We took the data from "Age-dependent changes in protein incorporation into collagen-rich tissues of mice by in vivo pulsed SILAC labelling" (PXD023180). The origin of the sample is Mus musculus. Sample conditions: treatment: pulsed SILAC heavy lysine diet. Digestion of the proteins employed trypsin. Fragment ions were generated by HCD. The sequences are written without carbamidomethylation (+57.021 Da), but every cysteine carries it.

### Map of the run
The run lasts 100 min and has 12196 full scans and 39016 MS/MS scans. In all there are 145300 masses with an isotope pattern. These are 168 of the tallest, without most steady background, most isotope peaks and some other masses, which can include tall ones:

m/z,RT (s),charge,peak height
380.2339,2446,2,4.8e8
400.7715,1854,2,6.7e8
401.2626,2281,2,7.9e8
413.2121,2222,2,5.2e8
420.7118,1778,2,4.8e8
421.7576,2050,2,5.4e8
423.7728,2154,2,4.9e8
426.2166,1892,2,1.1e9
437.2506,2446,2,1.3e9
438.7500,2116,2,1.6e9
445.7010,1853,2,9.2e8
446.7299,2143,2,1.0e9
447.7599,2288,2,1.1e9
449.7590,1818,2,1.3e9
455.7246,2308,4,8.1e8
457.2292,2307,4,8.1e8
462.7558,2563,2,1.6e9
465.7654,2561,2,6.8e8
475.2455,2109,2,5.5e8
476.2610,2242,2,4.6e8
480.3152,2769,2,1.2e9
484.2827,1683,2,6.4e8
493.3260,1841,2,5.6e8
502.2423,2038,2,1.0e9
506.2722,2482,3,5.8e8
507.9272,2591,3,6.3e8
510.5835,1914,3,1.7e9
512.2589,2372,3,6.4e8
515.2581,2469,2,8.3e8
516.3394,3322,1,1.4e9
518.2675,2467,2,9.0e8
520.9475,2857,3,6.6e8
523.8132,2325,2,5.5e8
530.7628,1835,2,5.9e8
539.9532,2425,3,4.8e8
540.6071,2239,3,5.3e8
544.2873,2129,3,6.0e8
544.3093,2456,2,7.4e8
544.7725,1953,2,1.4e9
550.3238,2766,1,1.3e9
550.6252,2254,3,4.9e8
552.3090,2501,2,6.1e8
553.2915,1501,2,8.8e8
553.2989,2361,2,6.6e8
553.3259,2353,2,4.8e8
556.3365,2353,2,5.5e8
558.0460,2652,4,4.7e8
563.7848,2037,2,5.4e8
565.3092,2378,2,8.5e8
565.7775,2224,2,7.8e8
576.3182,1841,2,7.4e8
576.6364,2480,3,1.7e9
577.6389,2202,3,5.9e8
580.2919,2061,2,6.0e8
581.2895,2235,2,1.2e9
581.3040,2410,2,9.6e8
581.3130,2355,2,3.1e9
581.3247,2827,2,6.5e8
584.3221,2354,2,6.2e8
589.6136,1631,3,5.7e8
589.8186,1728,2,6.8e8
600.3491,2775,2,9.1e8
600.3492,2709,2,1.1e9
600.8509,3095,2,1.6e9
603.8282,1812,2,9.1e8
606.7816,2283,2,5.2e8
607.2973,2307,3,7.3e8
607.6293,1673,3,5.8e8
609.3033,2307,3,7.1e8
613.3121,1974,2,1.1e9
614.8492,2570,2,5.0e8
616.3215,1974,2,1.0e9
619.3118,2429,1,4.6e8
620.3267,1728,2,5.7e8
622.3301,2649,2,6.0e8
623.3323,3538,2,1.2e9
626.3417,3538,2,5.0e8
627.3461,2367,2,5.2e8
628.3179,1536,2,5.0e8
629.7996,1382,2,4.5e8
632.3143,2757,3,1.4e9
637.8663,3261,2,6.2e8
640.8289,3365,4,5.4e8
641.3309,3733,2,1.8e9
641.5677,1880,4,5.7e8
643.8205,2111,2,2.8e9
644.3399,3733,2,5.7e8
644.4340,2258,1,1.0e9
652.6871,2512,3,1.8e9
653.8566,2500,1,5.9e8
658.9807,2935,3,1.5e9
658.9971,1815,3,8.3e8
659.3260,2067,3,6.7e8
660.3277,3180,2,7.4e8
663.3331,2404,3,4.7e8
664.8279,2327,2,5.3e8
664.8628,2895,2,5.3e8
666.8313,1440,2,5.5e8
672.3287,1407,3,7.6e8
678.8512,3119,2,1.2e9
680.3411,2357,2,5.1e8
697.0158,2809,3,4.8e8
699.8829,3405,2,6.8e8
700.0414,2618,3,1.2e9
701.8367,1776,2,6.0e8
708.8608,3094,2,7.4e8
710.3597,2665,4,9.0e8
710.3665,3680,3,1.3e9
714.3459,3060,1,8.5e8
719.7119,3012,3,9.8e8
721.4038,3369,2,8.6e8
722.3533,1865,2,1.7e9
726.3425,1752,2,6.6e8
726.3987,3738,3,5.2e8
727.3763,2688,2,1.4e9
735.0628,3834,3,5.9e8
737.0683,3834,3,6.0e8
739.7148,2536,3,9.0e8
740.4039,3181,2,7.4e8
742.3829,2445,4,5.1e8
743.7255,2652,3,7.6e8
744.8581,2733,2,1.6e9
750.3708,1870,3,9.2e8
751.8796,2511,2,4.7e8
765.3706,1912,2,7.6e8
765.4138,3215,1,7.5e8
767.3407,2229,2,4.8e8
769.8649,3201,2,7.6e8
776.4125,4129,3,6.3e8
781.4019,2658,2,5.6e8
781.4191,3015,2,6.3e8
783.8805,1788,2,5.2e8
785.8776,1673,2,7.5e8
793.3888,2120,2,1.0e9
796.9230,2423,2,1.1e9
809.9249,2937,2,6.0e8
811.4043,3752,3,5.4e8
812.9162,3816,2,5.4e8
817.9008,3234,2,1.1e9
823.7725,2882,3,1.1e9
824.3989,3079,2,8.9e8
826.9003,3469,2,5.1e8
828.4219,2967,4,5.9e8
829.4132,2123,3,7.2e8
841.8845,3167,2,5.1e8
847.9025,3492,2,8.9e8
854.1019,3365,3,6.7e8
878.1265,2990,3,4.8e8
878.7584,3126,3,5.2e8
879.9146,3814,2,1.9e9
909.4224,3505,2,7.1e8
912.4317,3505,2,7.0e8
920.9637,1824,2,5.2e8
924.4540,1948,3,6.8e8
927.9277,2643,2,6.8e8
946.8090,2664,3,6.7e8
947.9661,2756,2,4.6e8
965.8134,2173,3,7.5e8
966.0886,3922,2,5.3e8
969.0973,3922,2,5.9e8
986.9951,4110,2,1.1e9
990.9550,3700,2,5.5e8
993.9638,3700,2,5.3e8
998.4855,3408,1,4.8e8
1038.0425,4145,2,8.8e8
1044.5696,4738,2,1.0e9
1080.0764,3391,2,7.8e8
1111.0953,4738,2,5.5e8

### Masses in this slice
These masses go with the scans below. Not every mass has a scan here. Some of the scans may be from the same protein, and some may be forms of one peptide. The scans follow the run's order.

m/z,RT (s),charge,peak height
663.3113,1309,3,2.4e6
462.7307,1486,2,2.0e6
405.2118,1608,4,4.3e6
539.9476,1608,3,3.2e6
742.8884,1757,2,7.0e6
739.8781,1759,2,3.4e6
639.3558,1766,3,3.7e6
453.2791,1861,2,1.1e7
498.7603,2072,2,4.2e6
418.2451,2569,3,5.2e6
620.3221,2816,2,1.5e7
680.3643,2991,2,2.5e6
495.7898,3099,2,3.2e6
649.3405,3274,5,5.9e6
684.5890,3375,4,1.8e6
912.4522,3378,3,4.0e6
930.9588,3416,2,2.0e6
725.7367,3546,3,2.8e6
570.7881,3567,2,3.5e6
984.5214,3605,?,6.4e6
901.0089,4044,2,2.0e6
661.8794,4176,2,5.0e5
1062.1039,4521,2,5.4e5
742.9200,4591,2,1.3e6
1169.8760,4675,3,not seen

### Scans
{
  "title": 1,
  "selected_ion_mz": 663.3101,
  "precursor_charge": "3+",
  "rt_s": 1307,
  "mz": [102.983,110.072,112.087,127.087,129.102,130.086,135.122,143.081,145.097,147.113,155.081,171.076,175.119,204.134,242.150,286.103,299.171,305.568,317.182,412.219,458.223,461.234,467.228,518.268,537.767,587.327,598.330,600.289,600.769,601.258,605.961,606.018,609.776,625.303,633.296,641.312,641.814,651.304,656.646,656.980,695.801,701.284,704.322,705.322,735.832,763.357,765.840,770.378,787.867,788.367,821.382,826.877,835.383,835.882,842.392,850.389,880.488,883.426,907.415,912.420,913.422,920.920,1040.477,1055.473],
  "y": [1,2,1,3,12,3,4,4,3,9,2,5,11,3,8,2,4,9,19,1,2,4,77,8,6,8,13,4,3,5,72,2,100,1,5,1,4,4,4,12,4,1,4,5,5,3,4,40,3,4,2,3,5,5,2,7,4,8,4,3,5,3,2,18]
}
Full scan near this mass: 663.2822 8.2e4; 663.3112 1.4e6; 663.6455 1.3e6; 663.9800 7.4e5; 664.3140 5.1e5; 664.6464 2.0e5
Best hit: GDVGIRGDP[Oxidation]GDSGRDSQQR (about even, 40%)
From: Collagen alpha-3(VI) chain (Col6a3, E9PWQ3), if the peptide is right
Fragment matches:
609.776  y11^2
467.228  y8^2
605.961  y17^3
770.378  b8
1055.473  b11
598.330  b6
175.119  y1
518.268  y4
883.426  b9
850.389  y16-NH3^2
601.258  y11-NH3^2
735.832  b15^2
171.076  internal-P[Oxidation]G
633.296  y5
695.801  y13^2
143.081  internal-P[Oxidation]G-CO
600.769  y11-H2O^2
821.382  y15-H2O^2
458.223  y8-H2O^2
286.103  internal-GDP[Oxidation]
112.087  immonium R-NH3

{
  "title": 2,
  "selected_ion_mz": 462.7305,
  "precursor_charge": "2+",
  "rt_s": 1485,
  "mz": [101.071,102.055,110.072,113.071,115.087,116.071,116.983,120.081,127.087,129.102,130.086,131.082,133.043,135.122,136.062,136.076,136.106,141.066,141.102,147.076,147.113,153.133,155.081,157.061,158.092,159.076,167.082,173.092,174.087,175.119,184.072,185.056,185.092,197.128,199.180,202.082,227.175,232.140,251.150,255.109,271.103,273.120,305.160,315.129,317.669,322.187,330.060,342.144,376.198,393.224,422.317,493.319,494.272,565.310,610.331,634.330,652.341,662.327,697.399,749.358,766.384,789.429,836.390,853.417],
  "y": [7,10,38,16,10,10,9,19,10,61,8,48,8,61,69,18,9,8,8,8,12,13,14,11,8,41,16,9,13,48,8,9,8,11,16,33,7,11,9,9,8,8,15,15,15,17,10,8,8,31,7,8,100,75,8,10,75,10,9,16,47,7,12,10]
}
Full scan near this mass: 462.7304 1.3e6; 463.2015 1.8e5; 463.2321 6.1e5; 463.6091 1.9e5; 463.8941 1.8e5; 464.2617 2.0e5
Best hit: ASNSATAFR (almost certain, 99%)
From: Collagen alpha-3(VI) chain (Col6a3, E9PWQ3)
Fragment matches:
494.272  y4
652.341  y6
565.310  y5
131.082  a2
175.119  y1
766.384  y7
159.076  b2
202.082  internal-SN
393.224  y3
120.081  immonium F
322.187  y2
749.358  y7-NH3
305.160  y2-NH3
317.669  y6-H2O^2
155.081  internal-AT-H2O
174.087  internal-SN-CO
836.390  y8-NH3
634.330  y6-H2O
853.417  y8
255.109  b3-H2O
173.092  internal-AT
273.120  b3
342.144  b4-H2O
376.198  y3-NH3
184.072  internal-SN-H2O
141.066  b2-H2O
158.092  y1-NH3

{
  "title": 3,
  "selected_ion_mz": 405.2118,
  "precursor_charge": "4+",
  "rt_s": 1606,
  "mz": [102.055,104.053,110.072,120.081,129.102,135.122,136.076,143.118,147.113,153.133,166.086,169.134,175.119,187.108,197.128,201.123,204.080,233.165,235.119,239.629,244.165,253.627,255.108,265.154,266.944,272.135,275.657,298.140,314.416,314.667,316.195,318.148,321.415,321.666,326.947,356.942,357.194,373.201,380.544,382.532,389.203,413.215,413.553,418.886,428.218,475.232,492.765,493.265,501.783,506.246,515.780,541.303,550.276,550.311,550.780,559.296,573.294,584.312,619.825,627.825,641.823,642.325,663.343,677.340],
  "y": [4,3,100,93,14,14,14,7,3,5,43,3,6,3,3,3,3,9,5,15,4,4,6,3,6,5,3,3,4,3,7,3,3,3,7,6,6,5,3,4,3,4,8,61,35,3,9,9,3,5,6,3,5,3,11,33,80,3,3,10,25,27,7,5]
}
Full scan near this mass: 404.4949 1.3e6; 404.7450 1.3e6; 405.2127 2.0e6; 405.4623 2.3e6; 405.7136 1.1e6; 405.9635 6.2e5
Best hit: DRPHEGTRPVHAVF (almost certain, 99%)
From: Coronin-1A (Coro1a, O89053)
Fragment matches:
110.072  immonium H
120.081  immonium F
573.294  b10^2
166.086  y1
428.218  b11^3
642.325  b11^2 isotope
641.823  b11^2
255.108  b2-NH3
506.246  b4
677.340  b12^2
235.119  internal-PH
272.135  b2
382.532  b10^3
102.055  immonium E
253.627  b4^2
475.232  b8^2
169.134  internal-PV-CO
197.128  internal-PV
318.148  b5^2
265.154  y2

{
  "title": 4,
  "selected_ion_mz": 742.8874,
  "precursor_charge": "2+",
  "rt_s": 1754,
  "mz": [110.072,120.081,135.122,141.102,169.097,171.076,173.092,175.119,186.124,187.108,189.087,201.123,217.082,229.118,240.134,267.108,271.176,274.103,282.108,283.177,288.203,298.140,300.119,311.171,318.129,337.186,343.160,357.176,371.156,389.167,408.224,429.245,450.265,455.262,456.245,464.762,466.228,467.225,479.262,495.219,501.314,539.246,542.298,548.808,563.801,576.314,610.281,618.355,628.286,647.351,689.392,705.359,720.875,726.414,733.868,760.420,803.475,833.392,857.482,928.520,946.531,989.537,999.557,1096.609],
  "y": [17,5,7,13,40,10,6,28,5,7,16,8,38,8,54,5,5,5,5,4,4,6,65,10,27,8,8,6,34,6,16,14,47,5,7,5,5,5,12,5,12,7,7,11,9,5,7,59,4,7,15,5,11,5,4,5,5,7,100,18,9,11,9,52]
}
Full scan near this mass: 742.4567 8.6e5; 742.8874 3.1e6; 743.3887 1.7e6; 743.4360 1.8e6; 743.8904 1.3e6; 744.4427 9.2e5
Best hit: SETAPAAPAAPAPAEK[Label:13C(6)] (almost certain, 99%)
From: Histone H1.4 (H1-4, P43274)
Fragment matches:
857.482  y9
300.119  b3-H2O
618.355  y6
240.134  internal-APA
1096.609  y12
450.265  y4
169.097  internal-AP
217.082  b2
371.156  b4-H2O
318.129  b3
928.520  y10
189.087  a2
408.224  internal-PAAPA
689.392  y7
429.245  y9^2
141.102  internal-AP-CO
479.262  internal-PAAPAA
548.808  y12^2
311.171  internal-APAA
999.557  y11
337.186  internal-PAAP
610.281  b7-H2O
135.122  y1-H2O
539.246  b6-H2O
456.245  y10-NH3^2
389.167  b4
173.092  internal-TA
298.140  internal-PAE
464.762  y10^2
466.228  internal-PAPAE

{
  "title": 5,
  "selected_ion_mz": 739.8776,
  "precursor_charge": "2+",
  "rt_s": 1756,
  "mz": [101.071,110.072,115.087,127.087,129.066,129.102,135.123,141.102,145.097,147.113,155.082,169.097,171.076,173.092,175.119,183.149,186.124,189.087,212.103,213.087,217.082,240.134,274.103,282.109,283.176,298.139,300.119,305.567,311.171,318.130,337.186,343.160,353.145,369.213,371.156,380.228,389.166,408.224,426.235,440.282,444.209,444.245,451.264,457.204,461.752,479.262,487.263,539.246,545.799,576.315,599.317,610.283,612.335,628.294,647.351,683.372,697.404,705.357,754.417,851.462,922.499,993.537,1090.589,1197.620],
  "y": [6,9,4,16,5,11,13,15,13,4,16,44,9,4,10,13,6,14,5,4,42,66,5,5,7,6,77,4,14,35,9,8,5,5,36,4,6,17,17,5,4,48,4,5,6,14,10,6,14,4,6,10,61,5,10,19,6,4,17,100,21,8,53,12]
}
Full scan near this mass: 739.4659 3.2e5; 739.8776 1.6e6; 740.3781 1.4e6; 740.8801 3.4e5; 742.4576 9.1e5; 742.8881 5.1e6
Compared with scan 4, this peptide measures about 6.02 Da lighter. Recurring here: scan 4's b2, b3 and b4. Moved by the same mass, divided by the ion's charge: scan 4's y4 to 444.245, y6 to 612.335, y7 to 683.372, y9 to 851.462, y9^2 to 426.235.
Best hit: SETAPAAPAAPAPAEK (almost certain, 99%)
From: Histone H1.4 (H1-4, P43274)
Fragment matches:
851.462  y9
300.119  b3-H2O
240.134  internal-APA
612.335  y6
1090.589  y12
444.245  y4
169.097  internal-AP
217.082  b2
371.156  b4-H2O
318.130  b3
922.499  y10
683.372  y7
426.235  y9^2
408.224  internal-PAAPA
155.082  internal-TA-H2O
141.102  internal-AP-CO
189.087  a2
311.171  internal-APAA
479.262  internal-PAAPAA
545.799  y12^2
145.097  internal-TA-CO
129.102  y1-H2O
610.283  b7-H2O
337.186  internal-PAAP
993.537  y11
389.166  b4
298.139  internal-PAE
461.752  y10^2
539.246  b6-H2O
628.294  b7
147.113  y1
173.092  internal-TA

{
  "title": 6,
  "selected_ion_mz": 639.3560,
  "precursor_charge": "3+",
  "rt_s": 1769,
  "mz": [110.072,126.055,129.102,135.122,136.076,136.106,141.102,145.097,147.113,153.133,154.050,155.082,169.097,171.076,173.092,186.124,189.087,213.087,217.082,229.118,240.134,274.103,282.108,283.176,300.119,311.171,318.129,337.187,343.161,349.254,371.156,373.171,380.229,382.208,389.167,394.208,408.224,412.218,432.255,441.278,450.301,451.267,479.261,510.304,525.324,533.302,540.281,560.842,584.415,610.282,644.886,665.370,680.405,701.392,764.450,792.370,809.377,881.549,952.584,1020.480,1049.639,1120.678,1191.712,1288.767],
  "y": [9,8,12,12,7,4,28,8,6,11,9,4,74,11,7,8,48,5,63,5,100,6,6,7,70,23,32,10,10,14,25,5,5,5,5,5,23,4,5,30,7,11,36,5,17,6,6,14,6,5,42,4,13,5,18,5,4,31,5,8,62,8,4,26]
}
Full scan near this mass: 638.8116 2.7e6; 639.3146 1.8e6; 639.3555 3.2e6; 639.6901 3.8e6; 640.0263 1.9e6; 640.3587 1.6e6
Against scan 4, this peptide measures about 431.29 Da heavier. The peaks in common include that scan's b2, b3 and b4. Shifted by that mass, divided by the ion's charge: scan 4's y4 to 881.549 (y8 here), y6 to 1049.639 (y10 here), y7 to 1120.678 (y11 here), y9 to 1288.767 (y13 here), y9^2 to 644.886 (y13^2 here).
Best hit: SETAPAAPAAPAPAEK[Label:13C(6)]TPVK[Label:13C(6)] (almost certain, 99%)
From: Histone H1.4 (H1-4, P43274)
Fragment matches:
240.134  internal-APA
169.097  internal-AP
300.119  b3-H2O
217.082  b2
1049.639  y10
189.087  a2
644.886  y13^2
479.261  internal-PAAPAA
318.129  b3
881.549  y8
441.278  y8^2
141.102  internal-AP-CO
1288.767  y13
371.156  b4-H2O
311.171  internal-APAA
408.224  internal-PAAPA
764.450  y16^2
525.324  y10^2
349.254  y3
560.842  y11^2
680.405  y14^2
135.122  y1-H2O
153.133  y1
337.187  internal-PAAP
1120.678  y11
145.097  internal-TA-CO
173.092  internal-TA
450.301  y4
533.302  internal-PAEK[Label:13C(6)]T
584.415  y5
952.584  y9
432.255  internal-PAEK[Label:13C(6)]
610.282  b7-H2O
389.167  b4
136.106  y1-NH3
1191.712  y12
155.082  internal-TA-H2O

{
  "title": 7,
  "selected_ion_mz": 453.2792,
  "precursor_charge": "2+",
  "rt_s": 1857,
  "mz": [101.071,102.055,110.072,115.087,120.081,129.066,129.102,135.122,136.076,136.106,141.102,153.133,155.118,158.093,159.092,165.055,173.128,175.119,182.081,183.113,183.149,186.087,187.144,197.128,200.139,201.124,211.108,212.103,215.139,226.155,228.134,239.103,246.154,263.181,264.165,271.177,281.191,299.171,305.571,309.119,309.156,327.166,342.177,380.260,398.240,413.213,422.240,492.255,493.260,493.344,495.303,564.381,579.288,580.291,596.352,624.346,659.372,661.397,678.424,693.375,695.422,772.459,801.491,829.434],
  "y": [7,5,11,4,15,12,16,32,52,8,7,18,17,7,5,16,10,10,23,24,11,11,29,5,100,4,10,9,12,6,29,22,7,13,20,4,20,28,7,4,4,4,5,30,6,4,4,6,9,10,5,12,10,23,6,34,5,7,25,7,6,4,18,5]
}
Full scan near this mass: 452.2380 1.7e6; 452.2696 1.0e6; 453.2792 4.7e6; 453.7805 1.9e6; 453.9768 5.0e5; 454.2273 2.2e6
Best hit: NLNAIVQK[Label:13C(6)] (almost certain, 99%)
From: Coronin-1A (Coro1a, O89053)
Fragment matches:
200.139  a2
135.122  y1-H2O
380.260  y3
228.134  b2
299.171  internal-LNA
678.424  y6
281.191  y2
264.165  y2-NH3
153.133  y1
263.181  y2-H2O
564.381  y5
211.108  b2-NH3
493.344  y4
136.106  y1-NH3
101.071  immonium Q
661.397  y6-NH3
398.240  internal-NAIV
342.177  b3
413.213  b4

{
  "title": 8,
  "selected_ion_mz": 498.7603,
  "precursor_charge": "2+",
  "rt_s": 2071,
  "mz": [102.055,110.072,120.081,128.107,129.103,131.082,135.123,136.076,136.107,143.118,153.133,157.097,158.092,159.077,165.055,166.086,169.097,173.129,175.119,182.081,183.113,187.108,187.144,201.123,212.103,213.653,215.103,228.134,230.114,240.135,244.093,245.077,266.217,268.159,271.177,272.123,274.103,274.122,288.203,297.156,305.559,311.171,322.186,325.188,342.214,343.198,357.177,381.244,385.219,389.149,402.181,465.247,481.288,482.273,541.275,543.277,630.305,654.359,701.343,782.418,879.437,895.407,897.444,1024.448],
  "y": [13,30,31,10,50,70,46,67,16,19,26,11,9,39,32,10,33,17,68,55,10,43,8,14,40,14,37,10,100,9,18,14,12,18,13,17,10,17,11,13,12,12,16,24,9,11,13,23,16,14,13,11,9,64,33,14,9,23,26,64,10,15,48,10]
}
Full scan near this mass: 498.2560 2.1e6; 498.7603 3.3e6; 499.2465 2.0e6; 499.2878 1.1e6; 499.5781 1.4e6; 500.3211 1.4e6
Best hit: VDGALCLDK[Label:13C(6)] (almost certain, 99%)
From: Hemopexin (Hpx, Q91X72)
Fragment matches:
782.418  y7
897.444  y8
135.123  y1-H2O
187.108  a2
215.103  b2
541.275  y4
153.133  y1
381.244  y3
654.359  y5
244.093  internal-DGA
268.159  y2
272.123  b3
136.107  y1-NH3
389.149  internal-CLD
357.177  internal-DGAL
402.181  internal-GALC
879.437  y8-H2O

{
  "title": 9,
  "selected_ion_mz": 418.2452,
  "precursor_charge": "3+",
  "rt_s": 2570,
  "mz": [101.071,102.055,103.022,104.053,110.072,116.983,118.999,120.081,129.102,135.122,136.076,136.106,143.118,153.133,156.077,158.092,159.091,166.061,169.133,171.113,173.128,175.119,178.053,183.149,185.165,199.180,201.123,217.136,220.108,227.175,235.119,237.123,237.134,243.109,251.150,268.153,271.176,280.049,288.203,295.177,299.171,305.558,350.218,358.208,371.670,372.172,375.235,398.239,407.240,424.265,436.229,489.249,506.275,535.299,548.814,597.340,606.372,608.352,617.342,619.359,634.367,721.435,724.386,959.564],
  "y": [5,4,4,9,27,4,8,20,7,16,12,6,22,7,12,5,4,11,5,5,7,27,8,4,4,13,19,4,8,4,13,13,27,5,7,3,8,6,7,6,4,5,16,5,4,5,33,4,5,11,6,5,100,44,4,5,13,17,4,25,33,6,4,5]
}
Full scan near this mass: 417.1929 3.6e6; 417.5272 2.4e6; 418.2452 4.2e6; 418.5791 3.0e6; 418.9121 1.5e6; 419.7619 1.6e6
Best hit: VHIGQVIMSIR (almost certain, 99%)
From: Large ribosomal subunit protein uL16-like (Rpl10l, P86048) (or a close relative)
Fragment matches:
506.275  y4
535.299  b5
634.367  b6
375.235  y3
237.134  b2
175.119  y1
110.072  immonium H
619.359  y5
143.118  internal-IG-CO
201.123  internal-SI
350.218  b3
606.372  a6
104.053  immonium M
271.176  y2-NH3
173.128  internal-SI-CO
251.150  internal-HI
288.203  y2
436.229  internal-HIGQ
171.113  internal-IG
407.240  b4
158.092  y1-NH3
489.249  y4-NH3
101.071  immonium Q
358.208  y3-NH3
398.239  internal-IGQV
299.171  internal-IGQ
617.342  b6-NH3
268.153  b5^2

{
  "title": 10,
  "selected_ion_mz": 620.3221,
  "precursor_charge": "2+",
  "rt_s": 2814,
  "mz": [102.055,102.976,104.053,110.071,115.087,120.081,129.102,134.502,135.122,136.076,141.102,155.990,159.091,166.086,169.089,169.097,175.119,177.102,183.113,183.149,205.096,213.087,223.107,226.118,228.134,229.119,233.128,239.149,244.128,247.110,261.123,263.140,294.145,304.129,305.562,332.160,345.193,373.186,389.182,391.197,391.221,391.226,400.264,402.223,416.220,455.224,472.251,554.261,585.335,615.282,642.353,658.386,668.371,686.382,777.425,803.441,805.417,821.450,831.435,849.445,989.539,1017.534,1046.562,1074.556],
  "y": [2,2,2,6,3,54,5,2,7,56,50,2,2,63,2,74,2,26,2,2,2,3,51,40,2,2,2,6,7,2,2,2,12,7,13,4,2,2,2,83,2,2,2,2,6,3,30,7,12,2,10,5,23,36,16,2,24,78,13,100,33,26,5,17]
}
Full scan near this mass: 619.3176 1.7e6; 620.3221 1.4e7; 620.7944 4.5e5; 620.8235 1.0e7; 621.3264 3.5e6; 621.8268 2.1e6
Best hit: VRTDITYPAGF (almost certain, 99%)
From: Small ribosomal subunit protein eS4 (Rps4x, P62702)
Fragment matches:
849.445  b7
391.197  y4
821.450  a7
169.097  internal-PA
166.086  y1
136.076  immonium Y
120.081  immonium F
223.107  y2
141.102  internal-PA-CO
226.118  internal-PAG
686.382  b6
989.539  a9
472.251  b4
1017.534  b9
668.371  b6-H2O
1074.556  b10
831.435  b7-H2O
294.145  y3
585.335  b5
554.261  y5
239.149  b2-NH3
416.220  b7-H2O^2
1046.562  a10
658.386  a6
332.160  internal-YPA
455.224  b4-NH3
233.128  internal-YP-CO
261.123  internal-YP
373.186  y4-H2O
205.096  y2-H2O
389.182  internal-YPAG
229.119  internal-DI

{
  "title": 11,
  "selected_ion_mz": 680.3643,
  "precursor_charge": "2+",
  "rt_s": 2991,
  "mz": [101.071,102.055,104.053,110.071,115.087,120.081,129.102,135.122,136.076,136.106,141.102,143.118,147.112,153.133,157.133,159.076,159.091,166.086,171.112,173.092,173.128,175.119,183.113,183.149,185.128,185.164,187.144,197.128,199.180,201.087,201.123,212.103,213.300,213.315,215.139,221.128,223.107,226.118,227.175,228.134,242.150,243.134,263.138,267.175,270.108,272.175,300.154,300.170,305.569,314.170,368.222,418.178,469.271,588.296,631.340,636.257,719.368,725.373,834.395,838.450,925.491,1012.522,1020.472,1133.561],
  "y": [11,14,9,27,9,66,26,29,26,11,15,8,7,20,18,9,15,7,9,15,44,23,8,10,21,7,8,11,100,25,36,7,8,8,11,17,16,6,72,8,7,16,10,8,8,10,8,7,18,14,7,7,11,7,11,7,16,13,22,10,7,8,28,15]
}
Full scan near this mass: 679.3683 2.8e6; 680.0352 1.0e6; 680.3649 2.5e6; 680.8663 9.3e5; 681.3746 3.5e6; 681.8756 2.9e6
Best hit: LIIWDSYTTNK[Label:13C(6)] (almost certain, 99%)
From: Guanine nucleotide-binding protein G(I)/G(S)/G(T) subunit beta-2 (Gnb2, P62880) (or a close relative)
Fragment matches:
199.180  a2
227.175  b2
135.122  y1-H2O
1020.472  y8
136.076  immonium Y
834.395  y7
153.133  y1
719.368  y6
159.091  immonium W
1133.561  y9
136.106  y1-NH3
469.271  y4
267.175  y2
368.222  y3

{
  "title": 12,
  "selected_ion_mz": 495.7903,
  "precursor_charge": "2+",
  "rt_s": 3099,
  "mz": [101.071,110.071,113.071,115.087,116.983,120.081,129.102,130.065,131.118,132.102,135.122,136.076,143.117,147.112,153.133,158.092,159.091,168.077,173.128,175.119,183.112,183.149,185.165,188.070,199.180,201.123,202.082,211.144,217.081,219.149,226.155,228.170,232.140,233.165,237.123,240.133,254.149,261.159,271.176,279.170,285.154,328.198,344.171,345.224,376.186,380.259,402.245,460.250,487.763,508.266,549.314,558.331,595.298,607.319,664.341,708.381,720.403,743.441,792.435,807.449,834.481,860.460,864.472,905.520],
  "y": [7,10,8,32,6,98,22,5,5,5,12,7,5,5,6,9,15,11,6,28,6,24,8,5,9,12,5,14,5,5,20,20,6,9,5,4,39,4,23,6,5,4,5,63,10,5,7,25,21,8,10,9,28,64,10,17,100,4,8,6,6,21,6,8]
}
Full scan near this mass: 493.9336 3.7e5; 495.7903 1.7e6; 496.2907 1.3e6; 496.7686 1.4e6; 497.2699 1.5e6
Best hit: IR[Deamidated]IFDLGR (highly likely, 90%)
From: Large ribosomal subunit protein uL16-like (Rpl10l, P86048) (or a close relative)
Fragment matches:
720.403  y6
120.081  immonium F
607.319  y5
345.224  y3
254.149  b2-NH3
175.119  y1
460.250  y4
271.176  b2
860.460  y7-NH3
376.186  internal-IFD
158.092  y1-NH3
233.165  internal-IF-CO
232.140  y2
328.198  y3-NH3
261.159  internal-IF

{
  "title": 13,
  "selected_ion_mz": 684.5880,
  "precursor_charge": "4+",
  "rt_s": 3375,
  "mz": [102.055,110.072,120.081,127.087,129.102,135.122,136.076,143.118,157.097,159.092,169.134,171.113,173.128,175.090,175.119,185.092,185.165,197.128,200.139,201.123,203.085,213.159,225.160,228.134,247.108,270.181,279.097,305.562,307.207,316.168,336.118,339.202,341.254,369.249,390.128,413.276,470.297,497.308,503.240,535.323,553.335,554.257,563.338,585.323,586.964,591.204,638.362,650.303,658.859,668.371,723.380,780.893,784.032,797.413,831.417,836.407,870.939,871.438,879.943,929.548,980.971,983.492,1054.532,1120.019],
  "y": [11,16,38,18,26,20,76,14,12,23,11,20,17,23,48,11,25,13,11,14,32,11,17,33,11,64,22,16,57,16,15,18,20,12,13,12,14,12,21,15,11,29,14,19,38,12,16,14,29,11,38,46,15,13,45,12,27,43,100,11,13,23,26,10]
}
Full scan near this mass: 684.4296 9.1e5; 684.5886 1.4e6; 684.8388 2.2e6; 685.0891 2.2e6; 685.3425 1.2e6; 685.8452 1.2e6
Best hit: VGLVQYN[Deamidated]SDPTDEFFLRDFSTKR (highly likely, 95%)
From: Collagen alpha-3(VI) chain (Col6a3, E9PWQ3)
Fragment matches:
879.943  y14^2
136.076  immonium Y
270.181  b3
175.119  y1
780.893  y12^2
831.417  y13^2
871.438  y14-NH3^2
723.380  y11^2
120.081  immonium F
586.964  y14^3
228.134  internal-VQ
658.859  y10^2
870.939  y14-H2O^2
129.102  a2
185.165  internal-LV-CO
279.097  internal-YN[Deamidated]
341.254  a4
171.113  internal-GL
585.323  y9^2
638.362  y5
143.118  internal-GL-CO
980.971  y16^2
157.097  b2
497.308  b5
369.249  b4
200.139  internal-VQ-CO
213.159  internal-LV
102.055  immonium E
1120.019  y18^2

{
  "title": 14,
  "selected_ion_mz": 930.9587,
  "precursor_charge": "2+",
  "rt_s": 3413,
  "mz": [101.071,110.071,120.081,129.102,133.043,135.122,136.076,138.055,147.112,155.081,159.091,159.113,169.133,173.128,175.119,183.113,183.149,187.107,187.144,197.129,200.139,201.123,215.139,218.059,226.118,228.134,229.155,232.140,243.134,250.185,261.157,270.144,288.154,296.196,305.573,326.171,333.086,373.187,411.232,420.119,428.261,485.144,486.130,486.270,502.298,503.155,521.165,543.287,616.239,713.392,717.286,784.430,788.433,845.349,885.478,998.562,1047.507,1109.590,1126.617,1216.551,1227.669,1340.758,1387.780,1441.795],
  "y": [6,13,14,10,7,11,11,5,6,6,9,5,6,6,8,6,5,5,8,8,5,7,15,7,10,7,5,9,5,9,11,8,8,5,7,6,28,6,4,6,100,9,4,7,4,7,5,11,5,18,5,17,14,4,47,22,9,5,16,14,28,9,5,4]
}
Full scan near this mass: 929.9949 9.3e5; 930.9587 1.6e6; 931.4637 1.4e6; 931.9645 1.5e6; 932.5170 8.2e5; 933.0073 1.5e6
Best hit: CGDSTLTQITAGLDPVGR (almost certain, 99%)
From: Guanine nucleotide-binding protein G(I)/G(S)/G(T) subunit beta-2 (Gnb2, P62880)
Fragment matches:
428.261  y4
885.478  y9
1227.669  y12
333.086  b3
998.562  y10
713.392  y7
784.430  y8
1126.617  y11
215.139  internal-TL
543.287  y5
1340.758  y13
232.140  y2
187.144  internal-TL-CO
197.129  internal-PV
175.119  y1
503.155  b5-H2O
218.059  b2
133.043  a1
420.119  b4
169.133  internal-PV-CO
101.071  immonium Q
326.171  internal-LDP
616.239  b6-H2O
1109.590  y11-NH3
717.286  b7-H2O
521.165  b5
845.349  b8-H2O
411.232  y4-NH3
1441.795  y14

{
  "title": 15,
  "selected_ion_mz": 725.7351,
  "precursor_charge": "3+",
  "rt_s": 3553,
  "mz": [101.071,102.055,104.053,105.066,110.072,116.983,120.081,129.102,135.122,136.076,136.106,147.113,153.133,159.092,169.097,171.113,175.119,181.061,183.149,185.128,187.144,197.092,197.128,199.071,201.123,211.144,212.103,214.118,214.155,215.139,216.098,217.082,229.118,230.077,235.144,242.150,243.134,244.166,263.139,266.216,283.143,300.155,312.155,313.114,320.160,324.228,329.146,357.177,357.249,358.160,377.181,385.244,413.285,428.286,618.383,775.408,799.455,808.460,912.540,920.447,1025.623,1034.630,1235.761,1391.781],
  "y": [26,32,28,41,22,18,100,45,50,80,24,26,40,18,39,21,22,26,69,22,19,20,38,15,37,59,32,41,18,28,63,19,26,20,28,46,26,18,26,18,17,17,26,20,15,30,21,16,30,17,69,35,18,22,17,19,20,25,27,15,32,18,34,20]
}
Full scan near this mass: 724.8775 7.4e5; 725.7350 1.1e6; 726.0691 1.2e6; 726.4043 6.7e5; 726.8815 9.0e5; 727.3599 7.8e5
Best hit: VNDTIQIDLETGK[Label:13C(6)]ITDFIK[Label:13C(6)] (highly likely, 90%)
From: Small ribosomal subunit protein eS4 (Rps4x, P62702)
Fragment matches:
120.081  immonium F
135.122  y1-H2O
214.118  b2
153.133  y1
102.055  immonium E
101.071  immonium Q
136.106  y1-NH3
329.146  b3
197.092  b2-NH3
1391.781  y12
266.216  y2
413.285  y3
1034.630  y9

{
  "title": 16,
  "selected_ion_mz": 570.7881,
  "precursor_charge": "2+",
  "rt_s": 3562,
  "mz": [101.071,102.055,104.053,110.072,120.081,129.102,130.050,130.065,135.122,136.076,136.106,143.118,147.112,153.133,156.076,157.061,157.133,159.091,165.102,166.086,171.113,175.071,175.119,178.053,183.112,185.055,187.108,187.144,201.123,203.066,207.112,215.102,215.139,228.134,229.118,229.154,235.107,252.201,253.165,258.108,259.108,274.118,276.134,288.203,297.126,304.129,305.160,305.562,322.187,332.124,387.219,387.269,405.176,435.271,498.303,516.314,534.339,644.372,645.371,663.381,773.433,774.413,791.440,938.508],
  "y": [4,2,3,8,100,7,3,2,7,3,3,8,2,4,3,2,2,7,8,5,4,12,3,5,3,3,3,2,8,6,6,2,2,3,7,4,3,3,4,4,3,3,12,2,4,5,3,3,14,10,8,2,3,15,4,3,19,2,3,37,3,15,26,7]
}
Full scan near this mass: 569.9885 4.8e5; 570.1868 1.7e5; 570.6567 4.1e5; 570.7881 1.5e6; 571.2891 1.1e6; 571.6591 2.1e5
Best hit: DSFQEVLRF (almost certain, 99%)
From: Collagen alpha-3(VI) chain (Col6a3, E9PWQ3)
Fragment matches:
120.081  immonium F
663.381  y5
791.440  y6
534.339  y4
774.413  y6-NH3
435.271  y3
322.187  y2
276.134  internal-FQ
175.071  a2
332.124  b3-H2O
201.123  internal-EV-CO
387.219  y6-H2O^2
229.118  internal-EV
938.508  y7
203.066  b2
207.112  internal-SF-CO
166.086  y1
101.071  immonium Q
258.108  internal-QE
498.303  internal-EVLR
645.371  y5-H2O
235.107  internal-SF
185.055  b2-H2O
773.433  y6-H2O
305.160  y2-NH3
405.176  internal-FQE
102.055  immonium E

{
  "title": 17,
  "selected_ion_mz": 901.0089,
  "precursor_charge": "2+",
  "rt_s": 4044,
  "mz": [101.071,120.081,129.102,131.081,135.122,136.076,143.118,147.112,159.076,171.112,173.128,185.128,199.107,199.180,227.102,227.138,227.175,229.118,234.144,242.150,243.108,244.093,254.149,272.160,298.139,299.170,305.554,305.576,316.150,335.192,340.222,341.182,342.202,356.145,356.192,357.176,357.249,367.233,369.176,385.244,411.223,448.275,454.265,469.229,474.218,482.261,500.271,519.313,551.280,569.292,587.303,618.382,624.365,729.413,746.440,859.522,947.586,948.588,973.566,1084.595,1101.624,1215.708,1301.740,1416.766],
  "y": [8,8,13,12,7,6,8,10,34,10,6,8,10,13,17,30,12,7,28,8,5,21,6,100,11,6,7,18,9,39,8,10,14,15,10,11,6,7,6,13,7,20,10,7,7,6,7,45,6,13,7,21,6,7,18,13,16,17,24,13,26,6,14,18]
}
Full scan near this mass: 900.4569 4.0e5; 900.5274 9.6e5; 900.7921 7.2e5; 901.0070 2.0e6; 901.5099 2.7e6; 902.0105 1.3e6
Best hit: SALLDSIQNLQVALTSK (almost certain, 99%)
From: Collagen alpha-3(VI) chain (Col6a3, E9PWQ3)
Fragment matches:
272.160  b3
519.313  y5
335.192  y3
159.076  b2
234.144  y2
1101.624  y10
973.566  y9
618.382  y6
448.275  y4
1416.766  y13
746.440  y7
1301.740  y12
342.202  internal-LLD
569.292  b6-H2O
859.522  y8
385.244  b4
1084.595  y10-NH3
129.102  y1-H2O
199.180  internal-LL-CO
227.175  internal-LL
131.081  a2
298.139  internal-LDS-H2O
147.112  y1
356.192  internal-IQN
171.112  internal-VA
316.150  internal-LDS
185.128  internal-AL
101.071  immonium Q
143.118  internal-VA-CO
242.150  internal-IQ
729.413  y7-NH3
587.303  b6
500.271  b5
229.118  internal-LD
367.233  b4-H2O
357.249  a4
482.261  b5-H2O
254.149  b3-H2O
299.170  internal-QVA
243.108  internal-QN

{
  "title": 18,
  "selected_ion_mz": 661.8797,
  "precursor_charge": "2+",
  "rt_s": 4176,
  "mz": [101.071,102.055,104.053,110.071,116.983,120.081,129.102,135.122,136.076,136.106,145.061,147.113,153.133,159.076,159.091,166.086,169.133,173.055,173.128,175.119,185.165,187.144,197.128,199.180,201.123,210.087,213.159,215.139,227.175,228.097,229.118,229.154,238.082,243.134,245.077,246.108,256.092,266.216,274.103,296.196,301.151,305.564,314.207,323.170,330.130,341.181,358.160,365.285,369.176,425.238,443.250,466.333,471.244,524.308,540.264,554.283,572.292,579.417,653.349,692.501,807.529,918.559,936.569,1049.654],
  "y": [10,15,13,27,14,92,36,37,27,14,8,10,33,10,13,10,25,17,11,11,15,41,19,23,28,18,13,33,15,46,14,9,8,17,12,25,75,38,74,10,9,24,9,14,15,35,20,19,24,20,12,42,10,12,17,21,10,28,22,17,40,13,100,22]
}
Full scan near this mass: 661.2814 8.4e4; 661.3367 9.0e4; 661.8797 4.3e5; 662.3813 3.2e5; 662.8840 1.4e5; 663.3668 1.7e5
Best hit: DGTIEDIITVLK[Label:13C(6)] (almost certain, 99%)
From: Formin-like protein 3 (Fmnl3, Q6ZPF4)
Fragment matches:
936.569  y8
256.092  b3-H2O
274.103  b3
466.333  y4
807.529  y7
266.216  y2
135.122  y1-H2O
153.133  y1
579.417  y5
246.108  a3
369.176  b4-H2O
1049.654  y9
358.160  internal-IED
365.285  y3
173.055  b2
692.501  y6
102.055  immonium E
136.106  y1-NH3
918.559  y8-H2O
443.250  internal-DIIT
471.244  internal-IEDI
296.196  internal-ITV-H2O
314.207  internal-ITV
145.061  a2

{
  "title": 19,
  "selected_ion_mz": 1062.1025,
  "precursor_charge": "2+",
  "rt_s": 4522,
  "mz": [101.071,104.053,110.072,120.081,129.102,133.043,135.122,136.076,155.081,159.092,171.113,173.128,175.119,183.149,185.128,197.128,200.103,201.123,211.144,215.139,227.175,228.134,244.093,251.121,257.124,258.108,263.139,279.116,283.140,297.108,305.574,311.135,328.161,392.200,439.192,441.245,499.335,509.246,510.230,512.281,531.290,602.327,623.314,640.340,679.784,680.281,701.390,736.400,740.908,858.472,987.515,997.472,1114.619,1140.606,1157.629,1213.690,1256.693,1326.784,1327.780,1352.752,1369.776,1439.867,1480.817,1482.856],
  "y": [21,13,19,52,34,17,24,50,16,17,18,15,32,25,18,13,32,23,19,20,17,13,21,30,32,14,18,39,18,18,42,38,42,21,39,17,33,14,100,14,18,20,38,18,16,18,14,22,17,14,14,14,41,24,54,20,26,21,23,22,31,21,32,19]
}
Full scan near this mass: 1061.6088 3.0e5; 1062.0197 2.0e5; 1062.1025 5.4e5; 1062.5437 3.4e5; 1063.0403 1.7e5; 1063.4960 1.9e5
Best hit: QAGAQALILVGLERVAN[Deamidated]LER via the M+1 peak (highly likely, 90%)
From: Collagen alpha-3(VI) chain (Col6a3, E9PWQ3)
Fragment matches:
510.230  b6-NH3
1157.629  y10
328.161  b4
439.192  b5-NH3
311.135  b4-NH3
623.314  b7-NH3
257.124  b3
200.103  b2
175.119  y1
1369.776  y12
1256.693  y11
1140.606  y10-NH3
736.400  b8-NH3
1352.752  y12-NH3
101.071  a1
1482.856  y13
640.340  b7
858.472  y7
987.515  y8
509.246  b6-H2O

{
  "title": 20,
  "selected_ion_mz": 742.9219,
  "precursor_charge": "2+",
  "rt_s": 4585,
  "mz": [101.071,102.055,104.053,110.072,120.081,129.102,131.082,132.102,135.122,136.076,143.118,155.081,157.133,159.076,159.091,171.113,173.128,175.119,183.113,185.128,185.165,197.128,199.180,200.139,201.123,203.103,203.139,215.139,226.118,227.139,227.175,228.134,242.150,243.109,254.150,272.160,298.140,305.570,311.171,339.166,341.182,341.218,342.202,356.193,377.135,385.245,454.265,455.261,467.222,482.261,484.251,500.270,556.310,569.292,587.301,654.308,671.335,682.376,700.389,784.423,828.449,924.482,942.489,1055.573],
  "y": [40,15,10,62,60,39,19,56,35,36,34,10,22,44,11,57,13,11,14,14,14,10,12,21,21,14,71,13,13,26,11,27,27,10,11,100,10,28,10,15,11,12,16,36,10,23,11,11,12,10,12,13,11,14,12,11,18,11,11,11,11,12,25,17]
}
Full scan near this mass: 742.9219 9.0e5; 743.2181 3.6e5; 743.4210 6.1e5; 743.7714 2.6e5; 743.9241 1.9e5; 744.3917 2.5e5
Relative to scan 17, this peptide measures about 316.17 Da lighter. Shared peaks include scan 17's b2, b3, b4, b5 and b6. Shifted by that mass: scan 17's y4 to 132.102 (y1 here), y5 to 203.139 (y2 here).
Best hit: SALLDSIQNLQVAL (almost certain, 99%)
From: Collagen alpha-3(VI) chain (Col6a3, E9PWQ3)
Fragment matches:
272.160  b3
203.139  y2
132.102  y1
159.076  b2
101.071  immonium Q
356.193  internal-IQN
942.489  b9
385.245  b4
131.082  a2
1055.573  b10
342.202  internal-LLD
569.292  b6-H2O
185.128  y2-H2O
500.270  b5
341.218  internal-LQV
484.251  internal-QNLQ
924.482  b9-H2O
587.301  b6
455.261  internal-NLQV
700.389  b7
254.150  b3-H2O
828.449  b8
682.376  b7-H2O
482.261  b5-H2O

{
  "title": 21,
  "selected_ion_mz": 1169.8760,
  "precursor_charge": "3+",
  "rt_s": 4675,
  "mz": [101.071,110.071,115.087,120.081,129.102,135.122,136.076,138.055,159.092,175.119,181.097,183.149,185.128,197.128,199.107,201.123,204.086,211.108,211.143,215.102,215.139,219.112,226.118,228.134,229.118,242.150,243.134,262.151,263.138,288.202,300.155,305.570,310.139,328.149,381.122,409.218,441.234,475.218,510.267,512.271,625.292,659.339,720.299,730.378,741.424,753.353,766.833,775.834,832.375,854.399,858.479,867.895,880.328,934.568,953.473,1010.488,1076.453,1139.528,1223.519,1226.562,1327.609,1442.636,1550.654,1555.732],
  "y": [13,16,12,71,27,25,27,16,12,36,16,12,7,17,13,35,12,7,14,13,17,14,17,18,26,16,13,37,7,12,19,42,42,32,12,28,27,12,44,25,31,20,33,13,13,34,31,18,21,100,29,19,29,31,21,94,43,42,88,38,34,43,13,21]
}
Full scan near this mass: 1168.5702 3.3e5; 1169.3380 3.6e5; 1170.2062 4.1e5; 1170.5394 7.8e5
Best hit: CYGPLECPVFPTELAFALDTSEGVTQDTFSR (almost certain, 99%)
From: Collagen alpha-3(VI) chain (Col6a3, E9PWQ3)
Fragment matches:
854.399  y7
1010.488  y9
1223.519  b10
120.081  immonium F
510.267  y4
1076.453  b9
1442.636  y13
310.139  internal-PTE-H2O
1139.528  y10
1226.562  y11
262.151  y2
175.119  y1
201.123  internal-VT
753.353  y6
1327.609  y12
720.299  b6
328.149  internal-PTE
625.292  y5
880.328  b7
409.218  y3
136.076  immonium Y
441.234  internal-PTEL
229.118  internal-LD
512.271  internal-PTELA
1555.732  y14
953.473  y8
659.339  internal-PTELAF
300.155  internal-ALD
197.128  internal-PV
215.139  internal-LE-CO
181.097  internal-PT-H2O
211.143  internal-PL
219.112  internal-AF
199.107  internal-PT
243.134  internal-LE
101.071  immonium Q
1550.654  b13
475.218  internal-FPTE
381.122  b3
183.149  internal-PL-CO
185.128  internal-LA

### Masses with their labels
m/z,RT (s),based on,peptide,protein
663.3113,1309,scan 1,GDVGIRGDP[Oxidation]GDSGRDSQQR (only a guess),"Col6a3, if the peptide is right"
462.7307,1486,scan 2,ASNSATAFR,Col6a3
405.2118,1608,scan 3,DRPHEGTRPVHAVF,Coro1a
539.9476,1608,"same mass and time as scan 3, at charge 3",DRPHEGTRPVHAVF,Coro1a
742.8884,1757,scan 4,SETAPAAPAAPAPAEK[Label:13C(6)],H1-4
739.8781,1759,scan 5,SETAPAAPAAPAPAEK,H1-4
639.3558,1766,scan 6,SETAPAAPAAPAPAEK[Label:13C(6)]TPVK[Label:13C(6)],H1-4
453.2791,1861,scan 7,NLNAIVQK[Label:13C(6)],Coro1a
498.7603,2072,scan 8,VDGALCLDK[Label:13C(6)],Hpx
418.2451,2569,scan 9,VHIGQVIMSIR,Rpl10l (or a close relative)
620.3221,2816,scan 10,VRTDITYPAGF,Rps4x
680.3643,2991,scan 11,LIIWDSYTTNK[Label:13C(6)],Gnb2 (or a close relative)
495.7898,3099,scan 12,IR[Deamidated]IFDLGR,Rpl10l (or a close relative)
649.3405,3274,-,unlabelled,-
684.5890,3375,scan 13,VGLVQYN[Deamidated]SDPTDEFFLRDFSTKR,Col6a3
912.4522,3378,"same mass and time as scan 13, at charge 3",VGLVQYN[Deamidated]SDPTDEFFLRDFSTKR,Col6a3
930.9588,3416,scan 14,CGDSTLTQITAGLDPVGR,Gnb2
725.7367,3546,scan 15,VNDTIQIDLETGK[Label:13C(6)]ITDFIK[Label:13C(6)],Rps4x
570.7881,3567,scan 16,DSFQEVLRF,Col6a3
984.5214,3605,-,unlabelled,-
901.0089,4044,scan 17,SALLDSIQNLQVALTSK,Col6a3
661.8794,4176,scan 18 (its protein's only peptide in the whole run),DGTIEDIITVLK[Label:13C(6)],Fmnl3 (rests on one peptide)
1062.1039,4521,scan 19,QAGAQALILVGLERVAN[Deamidated]LER via the M+1 peak,Col6a3
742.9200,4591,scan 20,SALLDSIQNLQVAL,Col6a3
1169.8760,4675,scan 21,CYGPLECPVFPTELAFALDTSEGVTQDTFSR,Col6a3

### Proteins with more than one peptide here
- Scans 2, 13, 16, 17, 19, 20 and 21: 7 peptides of Collagen alpha-3(VI) chain (Col6a3, E9PWQ3). These scans cover residues 1650-1658, 1675-1697, 1787-1795, 1968-1987, 2387-2417 and 2464-2480 of its 3284 residues. Scan 1 may belong here too.
- Scans 3 and 7: 2 peptides of Coronin-1A (Coro1a, O89053). These scans cover residues 215-228 and 439-446 of its 461 residues.
- Scans 4, 5 and 6: 2 peptides of Histone H1.4 (H1-4, P43274). These scans cover residues 2-21 of its 219 residues.
- Scans 9 and 12: 2 peptides of Large ribosomal subunit protein uL16-like (Rpl10l, P86048). These scans cover residues 31-38 and 129-139 of its 214 residues. Each could also come from a close relative.
- Scans 10 and 15: 2 peptides of Small ribosomal subunit protein eS4 (Rps4x, P62702). These scans cover residues 76-86 and 156-174 of its 263 residues.
- Scans 11 and 14: 2 peptides of Guanine nucleotide-binding protein G(I)/G(S)/G(T) subunit beta-2 (Gnb2, P62880). These scans cover residues 25-42 and 79-89 of its 340 residues. 1 of the peptides could also come from a close relative.